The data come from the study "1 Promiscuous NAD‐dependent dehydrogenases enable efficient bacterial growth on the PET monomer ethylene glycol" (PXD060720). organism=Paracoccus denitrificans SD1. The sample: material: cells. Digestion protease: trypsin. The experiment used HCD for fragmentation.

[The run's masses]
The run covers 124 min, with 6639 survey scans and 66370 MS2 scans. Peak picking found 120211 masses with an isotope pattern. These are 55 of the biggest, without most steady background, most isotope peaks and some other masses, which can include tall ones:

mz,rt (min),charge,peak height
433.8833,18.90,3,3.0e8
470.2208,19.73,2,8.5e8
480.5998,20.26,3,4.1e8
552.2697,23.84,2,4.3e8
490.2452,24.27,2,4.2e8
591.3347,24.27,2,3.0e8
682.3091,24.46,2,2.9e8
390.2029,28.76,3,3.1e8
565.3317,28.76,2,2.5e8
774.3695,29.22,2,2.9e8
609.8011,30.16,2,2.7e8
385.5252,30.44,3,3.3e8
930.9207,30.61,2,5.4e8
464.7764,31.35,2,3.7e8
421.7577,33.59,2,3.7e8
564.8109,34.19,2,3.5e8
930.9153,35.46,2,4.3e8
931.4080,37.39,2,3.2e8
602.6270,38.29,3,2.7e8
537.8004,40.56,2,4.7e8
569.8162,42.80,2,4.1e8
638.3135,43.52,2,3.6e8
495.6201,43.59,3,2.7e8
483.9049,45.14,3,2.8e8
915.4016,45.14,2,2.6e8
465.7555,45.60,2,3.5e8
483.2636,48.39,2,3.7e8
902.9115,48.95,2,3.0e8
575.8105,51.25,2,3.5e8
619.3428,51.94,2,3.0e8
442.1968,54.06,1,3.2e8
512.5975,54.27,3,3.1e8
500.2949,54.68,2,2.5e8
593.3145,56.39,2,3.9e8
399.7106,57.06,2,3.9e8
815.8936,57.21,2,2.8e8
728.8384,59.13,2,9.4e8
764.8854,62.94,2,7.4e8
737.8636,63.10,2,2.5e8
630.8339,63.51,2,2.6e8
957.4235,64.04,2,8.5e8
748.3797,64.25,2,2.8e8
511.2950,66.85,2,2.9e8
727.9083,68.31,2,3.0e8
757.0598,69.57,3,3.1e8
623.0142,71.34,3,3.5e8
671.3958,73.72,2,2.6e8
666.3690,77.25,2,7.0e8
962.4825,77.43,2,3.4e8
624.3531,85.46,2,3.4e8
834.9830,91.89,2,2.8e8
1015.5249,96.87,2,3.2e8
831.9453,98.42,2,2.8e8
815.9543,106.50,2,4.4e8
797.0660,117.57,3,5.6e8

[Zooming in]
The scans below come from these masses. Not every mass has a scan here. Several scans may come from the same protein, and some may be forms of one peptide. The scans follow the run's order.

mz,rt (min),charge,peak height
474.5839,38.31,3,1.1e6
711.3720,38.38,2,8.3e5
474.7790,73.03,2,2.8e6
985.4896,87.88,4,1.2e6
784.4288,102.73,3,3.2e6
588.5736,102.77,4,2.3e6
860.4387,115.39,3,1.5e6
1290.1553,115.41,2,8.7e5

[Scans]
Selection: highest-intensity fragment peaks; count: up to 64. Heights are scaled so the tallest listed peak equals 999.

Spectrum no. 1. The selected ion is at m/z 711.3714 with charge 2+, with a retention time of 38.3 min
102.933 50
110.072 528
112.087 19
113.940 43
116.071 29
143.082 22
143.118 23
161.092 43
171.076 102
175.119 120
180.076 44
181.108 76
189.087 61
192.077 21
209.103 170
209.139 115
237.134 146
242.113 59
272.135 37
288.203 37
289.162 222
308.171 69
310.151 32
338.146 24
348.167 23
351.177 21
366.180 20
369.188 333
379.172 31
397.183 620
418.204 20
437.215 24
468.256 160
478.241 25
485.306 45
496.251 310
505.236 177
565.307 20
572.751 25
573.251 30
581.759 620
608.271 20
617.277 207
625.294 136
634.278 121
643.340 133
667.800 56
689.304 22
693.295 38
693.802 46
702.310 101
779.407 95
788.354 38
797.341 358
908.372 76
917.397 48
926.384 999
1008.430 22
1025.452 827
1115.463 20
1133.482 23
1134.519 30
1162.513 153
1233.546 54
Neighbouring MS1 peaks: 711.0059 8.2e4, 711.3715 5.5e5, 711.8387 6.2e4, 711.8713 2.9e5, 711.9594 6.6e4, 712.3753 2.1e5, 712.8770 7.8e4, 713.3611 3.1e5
What it could be:
- RPPVDVDPEEIR: 0.90
Source protein: 2-oxoisovalerate dehydrogenase subunit alpha (Pden_4757, A1BBC4)
Marked peaks:
- y1, 175.119
- y2, 288.203
- y5, 643.340
- b5, 565.307
- b7, 779.407
- b2-NH3, 237.134
- imm. R-NH3, 112.087

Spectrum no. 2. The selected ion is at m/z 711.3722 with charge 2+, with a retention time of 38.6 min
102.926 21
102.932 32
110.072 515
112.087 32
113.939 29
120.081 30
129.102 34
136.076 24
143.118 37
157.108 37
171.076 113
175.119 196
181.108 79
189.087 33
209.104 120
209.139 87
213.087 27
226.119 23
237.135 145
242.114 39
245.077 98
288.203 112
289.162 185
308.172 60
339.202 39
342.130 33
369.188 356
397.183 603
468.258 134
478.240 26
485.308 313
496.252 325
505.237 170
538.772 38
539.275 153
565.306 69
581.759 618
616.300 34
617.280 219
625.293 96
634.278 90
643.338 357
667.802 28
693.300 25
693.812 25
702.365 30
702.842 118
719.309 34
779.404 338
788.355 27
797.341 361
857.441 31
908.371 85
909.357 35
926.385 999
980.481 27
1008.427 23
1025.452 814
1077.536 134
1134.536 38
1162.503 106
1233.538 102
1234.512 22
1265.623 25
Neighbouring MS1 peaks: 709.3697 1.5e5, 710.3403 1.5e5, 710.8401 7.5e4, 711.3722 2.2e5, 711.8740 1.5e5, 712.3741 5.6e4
Same precursor as scan 1 and at about the same time. The peaks in common include that scan's b5, b7, y1, y2 and y5.
What it could be:
- RPPVDVDPEEIR: 0.90
Source protein: 2-oxoisovalerate dehydrogenase subunit alpha (Pden_4757, A1BBC4)
Marked peaks:
- y1, 175.119
- y2, 288.203
- y5, 643.338
- y7, 857.441
- y11, 1265.623
- b5, 565.306
- b7, 779.404
- b10, 1134.536
- y1-H2O, 157.108
- b2-NH3, 237.135
- precursor-H2O++, 702.365
- imm. R-NH3, 112.087

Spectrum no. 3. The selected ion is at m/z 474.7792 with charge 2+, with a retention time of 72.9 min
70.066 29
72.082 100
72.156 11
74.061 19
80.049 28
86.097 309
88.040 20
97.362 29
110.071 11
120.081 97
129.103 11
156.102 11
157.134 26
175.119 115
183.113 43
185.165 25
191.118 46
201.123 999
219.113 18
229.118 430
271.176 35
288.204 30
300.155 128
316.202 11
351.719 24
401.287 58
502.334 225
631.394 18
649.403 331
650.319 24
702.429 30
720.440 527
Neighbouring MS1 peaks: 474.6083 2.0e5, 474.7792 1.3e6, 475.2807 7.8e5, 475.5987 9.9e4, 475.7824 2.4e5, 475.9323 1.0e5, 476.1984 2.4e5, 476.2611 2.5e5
What it could be:
- DLAFTIIR: 0.99
Source protein: 2-oxoisovalerate dehydrogenase subunit alpha (Pden_4757, A1BBC4)
Marked peaks:
- y1, 175.119
- y2, 288.204
- y3, 401.287
- y4, 502.334
- y5, 649.403
- y6, 720.440
- b2, 229.118
- b3, 300.155
- y2-NH3, 271.176
- y5-H2O, 631.394
- y5-H2O++, 316.202
- y6-H2O, 702.429
- y6-H2O++, 351.719
- a1, 88.040
- a2, 201.123
- AF-CO internal, 191.118
- AF internal, 219.113
- imm. T, 74.061
- imm. L/I, 86.097
- imm. F, 120.081

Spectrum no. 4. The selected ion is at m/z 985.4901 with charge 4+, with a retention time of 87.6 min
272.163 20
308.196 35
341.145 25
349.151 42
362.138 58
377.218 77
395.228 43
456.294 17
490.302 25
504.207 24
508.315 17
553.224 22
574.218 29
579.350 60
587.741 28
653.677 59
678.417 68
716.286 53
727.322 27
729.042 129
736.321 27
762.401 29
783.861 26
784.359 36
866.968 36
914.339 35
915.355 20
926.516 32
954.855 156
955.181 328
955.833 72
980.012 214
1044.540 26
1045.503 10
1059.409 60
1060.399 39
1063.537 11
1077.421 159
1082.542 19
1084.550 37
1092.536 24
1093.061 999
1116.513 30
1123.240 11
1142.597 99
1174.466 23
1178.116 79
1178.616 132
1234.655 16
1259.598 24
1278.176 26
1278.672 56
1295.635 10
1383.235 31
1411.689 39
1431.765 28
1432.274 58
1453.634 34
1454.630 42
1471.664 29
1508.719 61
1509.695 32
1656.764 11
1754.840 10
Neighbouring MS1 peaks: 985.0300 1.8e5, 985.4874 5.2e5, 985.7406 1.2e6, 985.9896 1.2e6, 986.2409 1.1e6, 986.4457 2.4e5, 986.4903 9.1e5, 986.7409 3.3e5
What it could be:
- METPDPNEYPPLSLAVPEPEVRPGGQPDFSHVAIPR: 0.90
Source protein: 2-oxoisovalerate dehydrogenase subunit alpha (Pden_4757, A1BBC4)
Marked peaks:
- y4, 456.294
- y8, 926.516
- y16++, 866.968
- y18++, 980.012
- y18+++, 653.677
- y19++, 1044.540
- y20++, 1093.061
- y20+++, 729.042
- y21++, 1142.597
- y22++, 1178.116
- y23++, 1234.655
- y24++, 1278.176
- y26++, 1383.235
- y27++, 1431.765
- y27+++, 954.855
- b3, 362.138
- b5, 574.218
- b9, 1077.421
- b10, 1174.466
- b16, 1754.840
- y20-NH3++, 1084.550
- b9-H2O, 1059.409
- b9-NH3, 1060.399
- b13-H2O, 1453.634
- b13-NH3, 1454.630
- SLA internal, 272.163
- PPL internal, 308.196
- PNE internal, 341.145
- PPLS internal, 395.228
- PNEY internal, 504.207
- PPLSL internal, 508.315
- PDPNE internal, 553.224
- PPLSLA internal, 579.350
- PDPNEY internal, 716.286
- y27+++ 13C, 955.181
- y22++ 13C, 1178.616
- y24++ 13C, 1278.672
- y27++ 13C, 1432.274

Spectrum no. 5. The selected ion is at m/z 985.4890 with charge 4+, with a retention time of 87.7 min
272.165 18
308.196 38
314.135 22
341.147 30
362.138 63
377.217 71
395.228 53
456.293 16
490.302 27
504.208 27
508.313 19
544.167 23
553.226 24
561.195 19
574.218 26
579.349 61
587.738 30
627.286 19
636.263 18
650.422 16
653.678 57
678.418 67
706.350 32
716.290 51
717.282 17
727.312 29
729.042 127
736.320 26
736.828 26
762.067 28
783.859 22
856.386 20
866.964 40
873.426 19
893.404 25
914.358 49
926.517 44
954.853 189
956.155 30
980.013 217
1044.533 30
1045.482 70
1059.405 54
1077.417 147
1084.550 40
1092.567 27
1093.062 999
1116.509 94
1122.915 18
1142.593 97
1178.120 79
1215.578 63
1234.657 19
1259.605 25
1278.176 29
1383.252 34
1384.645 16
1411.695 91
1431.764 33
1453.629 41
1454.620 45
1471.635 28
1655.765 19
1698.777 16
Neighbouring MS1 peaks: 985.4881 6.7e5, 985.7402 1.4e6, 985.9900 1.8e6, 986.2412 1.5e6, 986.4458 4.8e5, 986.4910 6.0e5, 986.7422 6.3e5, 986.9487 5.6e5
Same precursor as scan 4 and at about the same time. The peaks in common include scan 4's y20+++, y21++, y22++, y23++, y24++, y26++, y27++ and y27+++.
What it could be:
- METPDPNEYPPLSLAVPEPEVRPGGQPDFSHVAIPR: 0.90
Source protein: 2-oxoisovalerate dehydrogenase subunit alpha (Pden_4757, A1BBC4)
Marked peaks:
- y4, 456.293
- y8, 926.517
- y16++, 866.964
- y18++, 980.013
- y18+++, 653.678
- y19++, 1044.533
- y20++, 1093.062
- y20+++, 729.042
- y21++, 1142.593
- y21+++, 762.067
- y22++, 1178.120
- y23++, 1234.657
- y24++, 1278.176
- y26++, 1383.252
- y27++, 1431.764
- y27+++, 954.853
- b3, 362.138
- b5, 574.218
- b8, 914.358
- b9, 1077.417
- b13, 1471.635
- b15, 1655.765
- y20-NH3++, 1084.550
- b9-H2O, 1059.405
- b13-H2O, 1453.629
- b13-NH3, 1454.620
- PPL internal, 308.196
- TPD internal, 314.135
- PNE internal, 341.147
- PPLS internal, 395.228
- PNEY internal, 504.208
- PPLSL internal, 508.313
- PDPNE internal, 553.226
- PPLSLA internal, 579.349
- PDPNEY internal, 716.290

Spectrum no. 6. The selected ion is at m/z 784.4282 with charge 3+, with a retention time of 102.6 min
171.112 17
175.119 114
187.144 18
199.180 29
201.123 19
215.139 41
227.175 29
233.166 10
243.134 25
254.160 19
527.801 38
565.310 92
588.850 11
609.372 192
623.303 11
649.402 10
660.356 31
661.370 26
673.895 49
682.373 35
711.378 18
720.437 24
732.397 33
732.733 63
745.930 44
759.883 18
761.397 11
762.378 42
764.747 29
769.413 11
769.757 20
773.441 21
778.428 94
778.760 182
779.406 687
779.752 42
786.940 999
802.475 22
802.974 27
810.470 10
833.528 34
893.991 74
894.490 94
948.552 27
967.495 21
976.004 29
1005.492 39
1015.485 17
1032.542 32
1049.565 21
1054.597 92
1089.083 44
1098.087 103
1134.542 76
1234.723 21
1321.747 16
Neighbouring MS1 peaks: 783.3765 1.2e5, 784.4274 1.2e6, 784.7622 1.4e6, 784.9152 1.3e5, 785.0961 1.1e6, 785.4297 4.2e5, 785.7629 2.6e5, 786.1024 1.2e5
Compared with scan 2, the neutral mass is about 929.53 Da heavier. Recurring here: scan 2's b5, b7, b10 and y1.
What it could be:
- RPPVDVDPEEIRDLAFTIIR: 0.99
Source protein: 2-oxoisovalerate dehydrogenase subunit alpha (Pden_4757, A1BBC4)
Marked peaks:
- y1, 175.119
- y5, 649.402
- y6, 720.437
- y7, 833.528
- y8, 948.552
- y10++, 609.372
- y11++, 673.895
- y13++, 786.940
- y15++, 893.991
- y18++, 1049.565
- y19++, 1098.087
- y19+++, 732.397
- b2, 254.160
- b5, 565.310
- b7, 779.406
- b9, 1005.492
- b10, 1134.542
- b13++, 759.883
- b17++, 976.004
- b18++, 1032.542
- b19++, 1089.083
- b7-H2O, 761.397
- b7-NH3, 762.378
- b17-NH3++, 967.495
- precursor-H2O+++, 778.428
- precursor-NH3+++, 778.760
- TI-CO internal, 187.144
- II-CO internal, 199.180
- TI internal, 215.139
- II internal, 227.175
- EI internal, 243.134
- PPVDVD internal, 623.303
- y19+++ 13C, 732.733
- y15++ 13C, 894.490

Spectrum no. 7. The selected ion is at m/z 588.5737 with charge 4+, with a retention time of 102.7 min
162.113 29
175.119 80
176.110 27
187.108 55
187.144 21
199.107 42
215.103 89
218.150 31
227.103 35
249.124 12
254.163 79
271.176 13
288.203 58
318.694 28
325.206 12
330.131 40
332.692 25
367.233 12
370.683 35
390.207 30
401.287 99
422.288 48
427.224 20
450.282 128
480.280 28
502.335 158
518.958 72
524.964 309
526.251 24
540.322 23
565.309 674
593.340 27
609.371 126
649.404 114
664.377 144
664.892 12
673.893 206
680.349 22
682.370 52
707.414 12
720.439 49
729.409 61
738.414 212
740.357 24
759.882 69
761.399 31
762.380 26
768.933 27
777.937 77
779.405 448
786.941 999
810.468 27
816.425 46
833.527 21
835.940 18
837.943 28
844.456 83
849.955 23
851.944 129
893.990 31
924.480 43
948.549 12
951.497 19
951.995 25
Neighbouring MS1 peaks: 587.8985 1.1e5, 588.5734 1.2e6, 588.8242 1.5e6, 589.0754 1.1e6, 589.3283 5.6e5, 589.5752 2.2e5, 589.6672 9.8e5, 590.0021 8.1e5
Same neutral mass as scan 6, at another charge and at about the same time. The peaks in common include scan 6's y5, y6, y7, y8, y10++, y11++, y13++ and y15++.
What it could be:
- RPPVDVDPEEIRDLAFTIIR: 0.99
Source protein: 2-oxoisovalerate dehydrogenase subunit alpha (Pden_4757, A1BBC4)
Marked peaks:
- y1, 175.119
- y2, 288.203
- y3, 401.287
- y4, 502.335
- y5, 649.404
- y5++, 325.206
- y6, 720.439
- y7, 833.527
- y8, 948.549
- y10++, 609.371
- y11++, 673.893
- y12++, 738.414
- y13++, 786.941
- y13+++, 524.964
- y14++, 844.456
- y15++, 893.990
- y16++, 951.497
- b2, 254.163
- b3++, 176.110
- b4, 450.282
- b5, 565.309
- b6, 664.377
- b6++, 332.692
- b7, 779.405
- b7++, 390.207
- b13++, 759.882
- b14++, 816.425
- b15++, 851.944
- y2-NH3, 271.176
- y11-H2O++, 664.892
- y12-H2O++, 729.409
- y13-H2O++, 777.937
- y14-NH3++, 835.940
- b7-H2O, 761.399
- b7-NH3, 762.380
- a4, 422.288
- VD-CO internal, 187.108
- PE-CO internal, 199.107
- VD internal, 215.103
- PE internal, 227.103
- FT internal, 249.124
- DVD internal, 330.131
- PVDVD internal, 526.251
- PEEIRD internal, 740.357
- y16++ 13C, 951.995

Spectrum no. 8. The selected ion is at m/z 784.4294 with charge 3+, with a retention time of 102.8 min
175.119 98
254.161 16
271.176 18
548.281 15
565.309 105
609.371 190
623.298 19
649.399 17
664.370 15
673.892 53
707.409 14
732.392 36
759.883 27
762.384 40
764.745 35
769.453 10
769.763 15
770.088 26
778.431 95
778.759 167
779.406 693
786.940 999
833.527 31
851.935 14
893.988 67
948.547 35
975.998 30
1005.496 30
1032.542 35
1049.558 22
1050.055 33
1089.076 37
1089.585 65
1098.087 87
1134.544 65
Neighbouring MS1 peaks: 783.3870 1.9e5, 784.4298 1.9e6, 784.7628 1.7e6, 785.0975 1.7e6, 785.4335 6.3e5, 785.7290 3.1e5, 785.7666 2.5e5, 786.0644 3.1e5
Same neutral mass as scan 7, in a different charge state and at about the same time. The peaks in common include scan 7's y1, y5, y7, y8, y10++, y11++, y13++ and y15++.
What it could be:
- RPPVDVDPEEIRDLAFTIIR: 0.99
Source protein: 2-oxoisovalerate dehydrogenase subunit alpha (Pden_4757, A1BBC4)
Marked peaks:
- y1, 175.119
- y5, 649.399
- y7, 833.527
- y8, 948.547
- y10++, 609.371
- y11++, 673.892
- y13++, 786.940
- y15++, 893.988
- y18++, 1049.558
- y19++, 1098.087
- y19+++, 732.392
- b2, 254.161
- b5, 565.309
- b6, 664.370
- b7, 779.406
- b9, 1005.496
- b10, 1134.544
- b13++, 759.883
- b15++, 851.935
- b17++, 975.998
- b18++, 1032.542
- b19++, 1089.076
- y2-NH3, 271.176
- y19-NH3++, 1089.585
- b5-NH3, 548.281
- b7-NH3, 762.384
- precursor-H2O+++, 778.431
- precursor-NH3+++, 778.759
- PPVDVD internal, 623.298
- y18++ 13C, 1050.055

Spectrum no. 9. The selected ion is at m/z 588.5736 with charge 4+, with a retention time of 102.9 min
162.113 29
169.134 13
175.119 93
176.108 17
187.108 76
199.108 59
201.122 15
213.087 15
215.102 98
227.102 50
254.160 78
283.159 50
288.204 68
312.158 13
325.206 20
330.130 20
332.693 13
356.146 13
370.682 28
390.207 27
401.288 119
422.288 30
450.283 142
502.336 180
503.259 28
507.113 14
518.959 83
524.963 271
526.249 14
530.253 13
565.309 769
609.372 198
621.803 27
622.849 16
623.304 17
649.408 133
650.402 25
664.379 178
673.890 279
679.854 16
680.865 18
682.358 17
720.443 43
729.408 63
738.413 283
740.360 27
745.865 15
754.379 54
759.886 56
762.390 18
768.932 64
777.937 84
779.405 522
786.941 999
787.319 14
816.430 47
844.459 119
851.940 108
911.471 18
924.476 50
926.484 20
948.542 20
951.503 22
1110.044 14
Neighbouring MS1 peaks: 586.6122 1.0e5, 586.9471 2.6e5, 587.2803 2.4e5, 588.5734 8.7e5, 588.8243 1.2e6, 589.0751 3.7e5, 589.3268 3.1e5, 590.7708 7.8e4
Same precursor as scan 7 and at about the same time. The peaks in common include scan 7's y8, y10++, y11++, y12++, y13++, y13+++, y14++ and y16++.
What it could be:
- RPPVDVDPEEIRDLAFTIIR: 0.99
Source protein: 2-oxoisovalerate dehydrogenase subunit alpha (Pden_4757, A1BBC4)
Marked peaks:
- y1, 175.119
- y2, 288.204
- y3, 401.288
- y4, 502.336
- y5, 649.408
- y5++, 325.206
- y6, 720.443
- y8, 948.542
- y10++, 609.372
- y11++, 673.890
- y12++, 738.413
- y13++, 786.941
- y13+++, 524.963
- y14++, 844.459
- y16++, 951.503
- b2, 254.160
- b3++, 176.108
- b4, 450.283
- b5, 565.309
- b5++, 283.159
- b6, 664.379
- b6++, 332.693
- b7, 779.405
- b7++, 390.207
- b9++, 503.259
- b13++, 759.886
- b14++, 816.430
- b15++, 851.940
- y12-H2O++, 729.408
- y13-H2O++, 777.937
- a4, 422.288
- VD-CO internal, 187.108
- PE-CO internal, 199.108
- DP internal, 213.087
- VD internal, 215.102
- PE internal, 227.102
- PVD internal, 312.158
- DVD internal, 330.130
- PEE internal, 356.146
- PVDVD internal, 526.249
- PPVDVD internal, 623.304
- PEEIRD internal, 740.360

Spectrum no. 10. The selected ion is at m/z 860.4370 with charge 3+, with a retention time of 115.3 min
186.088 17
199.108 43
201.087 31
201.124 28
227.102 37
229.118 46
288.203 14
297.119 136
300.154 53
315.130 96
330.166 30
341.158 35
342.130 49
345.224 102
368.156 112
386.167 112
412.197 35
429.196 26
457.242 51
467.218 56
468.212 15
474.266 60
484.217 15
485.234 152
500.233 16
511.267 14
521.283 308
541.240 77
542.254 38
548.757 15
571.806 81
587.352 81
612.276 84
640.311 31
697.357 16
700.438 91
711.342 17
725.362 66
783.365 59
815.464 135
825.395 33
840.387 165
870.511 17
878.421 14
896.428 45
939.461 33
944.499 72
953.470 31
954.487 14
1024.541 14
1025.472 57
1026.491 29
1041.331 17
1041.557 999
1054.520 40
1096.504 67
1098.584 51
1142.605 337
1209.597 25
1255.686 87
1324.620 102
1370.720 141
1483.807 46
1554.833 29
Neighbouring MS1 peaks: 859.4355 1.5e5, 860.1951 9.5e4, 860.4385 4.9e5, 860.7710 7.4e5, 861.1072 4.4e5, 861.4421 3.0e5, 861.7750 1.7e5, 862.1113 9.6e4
What it could be:
- EGQAVGPWAEALDITPEDLLEGLR: 0.99
Source protein: 2-oxoisovalerate dehydrogenase subunit alpha (Pden_4757, A1BBC4)
Marked peaks:
- y2, 288.203
- y3, 345.224
- y4, 474.266
- y5, 587.352
- y6, 700.438
- y7, 815.464
- y8, 944.499
- y9, 1041.557
- y9++, 521.283
- y10, 1142.605
- y10++, 571.806
- y11, 1255.686
- y12, 1370.720
- y13, 1483.807
- y14, 1554.833
- b3, 315.130
- b4, 386.167
- b5, 485.234
- b6, 542.254
- b8, 825.395
- b9, 896.428
- b10, 1025.472
- b11, 1096.504
- b12, 1209.597
- b13, 1324.620
- y4-NH3, 457.242
- y9-NH3, 1024.541
- b3-H2O, 297.119
- b4-H2O, 368.156
- b5-H2O, 467.218
- b5-NH3, 468.212
- b9-H2O, 878.421
- GQ internal, 186.088
- TP internal, 199.108
- AE internal, 201.087
- LD-CO internal, 201.124
- PE internal, 227.102
- LD internal, 229.118
- ALD internal, 300.154
- DIT internal, 330.166
- GPW internal, 341.158
- PED internal, 342.130
- GPWA internal, 412.197
- EALD internal, 429.196
- PWAE internal, 484.217

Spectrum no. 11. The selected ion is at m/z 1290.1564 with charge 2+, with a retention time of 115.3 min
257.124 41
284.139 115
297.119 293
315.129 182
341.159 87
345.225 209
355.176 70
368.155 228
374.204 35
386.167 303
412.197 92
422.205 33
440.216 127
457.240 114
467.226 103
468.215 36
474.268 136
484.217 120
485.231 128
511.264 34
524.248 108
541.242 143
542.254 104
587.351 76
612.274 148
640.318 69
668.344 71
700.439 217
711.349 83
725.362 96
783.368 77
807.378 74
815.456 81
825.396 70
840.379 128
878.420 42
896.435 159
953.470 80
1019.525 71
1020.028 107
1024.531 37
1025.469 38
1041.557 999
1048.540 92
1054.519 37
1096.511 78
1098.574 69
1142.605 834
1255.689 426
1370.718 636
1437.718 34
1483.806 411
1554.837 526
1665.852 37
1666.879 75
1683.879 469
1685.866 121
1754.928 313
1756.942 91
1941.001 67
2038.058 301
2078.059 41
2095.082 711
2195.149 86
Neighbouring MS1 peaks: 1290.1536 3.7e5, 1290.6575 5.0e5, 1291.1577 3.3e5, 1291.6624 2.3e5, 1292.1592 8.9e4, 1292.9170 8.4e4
Same neutral mass as scan 10, in a different charge state and at about the same time. Shared peaks include that scan's y6, y7, y9, y10, y11, y12, y13 and y14.
What it could be:
- EGQAVGPWAEALDITPEDLLEGLR: 0.99
Source protein: 2-oxoisovalerate dehydrogenase subunit alpha (Pden_4757, A1BBC4)
Marked peaks:
- y3, 345.225
- y4, 474.268
- y5, 587.351
- y6, 700.439
- y7, 815.456
- y9, 1041.557
- y10, 1142.605
- y11, 1255.689
- y12, 1370.718
- y13, 1483.806
- y14, 1554.837
- y15, 1683.879
- y16, 1754.928
- y17, 1941.001
- y18, 2038.058
- y18++, 1019.525
- y19, 2095.082
- b3, 315.129
- b4, 386.167
- b5, 485.231
- b6, 542.254
- b8, 825.396
- b9, 896.435
- b10, 1025.469
- b11, 1096.511
- b14, 1437.718
- y4-NH3, 457.240
- y9-NH3, 1024.531
- y15-H2O, 1665.852
- y15-NH3, 1666.879
- y19-NH3, 2078.059
- b3-H2O, 297.119
- b4-H2O, 368.155
- b5-H2O, 467.226
- b5-NH3, 468.215
- b6-H2O, 524.248
- b8-H2O, 807.378
- b9-H2O, 878.420
- GQA internal, 257.124
- PW internal, 284.139
- GPW internal, 341.159
- PWA internal, 355.176
- GPWA internal, 412.197
- PWAE internal, 484.217
- PWAEAL internal, 668.344
- y18++ 13C, 1020.028

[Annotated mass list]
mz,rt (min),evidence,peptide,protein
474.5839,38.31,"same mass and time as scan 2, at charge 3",RPPVDVDPEEIR,2-oxoisovalerate dehydrogenase subunit alpha (A1BBC4)
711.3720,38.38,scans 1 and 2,RPPVDVDPEEIR,2-oxoisovalerate dehydrogenase subunit alpha (A1BBC4)
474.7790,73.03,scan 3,DLAFTIIR,2-oxoisovalerate dehydrogenase subunit alpha (A1BBC4)
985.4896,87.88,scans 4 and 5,METPDPNEYPPLSLAVPEPEVRPGGQPDFSHVAIPR,2-oxoisovalerate dehydrogenase subunit alpha (A1BBC4)
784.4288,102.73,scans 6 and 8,RPPVDVDPEEIRDLAFTIIR,2-oxoisovalerate dehydrogenase subunit alpha (A1BBC4)
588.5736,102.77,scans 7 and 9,RPPVDVDPEEIRDLAFTIIR,2-oxoisovalerate dehydrogenase subunit alpha (A1BBC4)
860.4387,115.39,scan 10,EGQAVGPWAEALDITPEDLLEGLR,2-oxoisovalerate dehydrogenase subunit alpha (A1BBC4)
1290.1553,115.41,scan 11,EGQAVGPWAEALDITPEDLLEGLR,2-oxoisovalerate dehydrogenase subunit alpha (A1BBC4)

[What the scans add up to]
- Scans 1, 2, 3, 4, 5, 6, 7, 8, 9, 10 and 11: 5 peptides of 2-oxoisovalerate dehydrogenase subunit alpha (Pden_4757, A1BBC4). These scans cover residues 1-36, 42-61 and 66-89 of its 417 residues.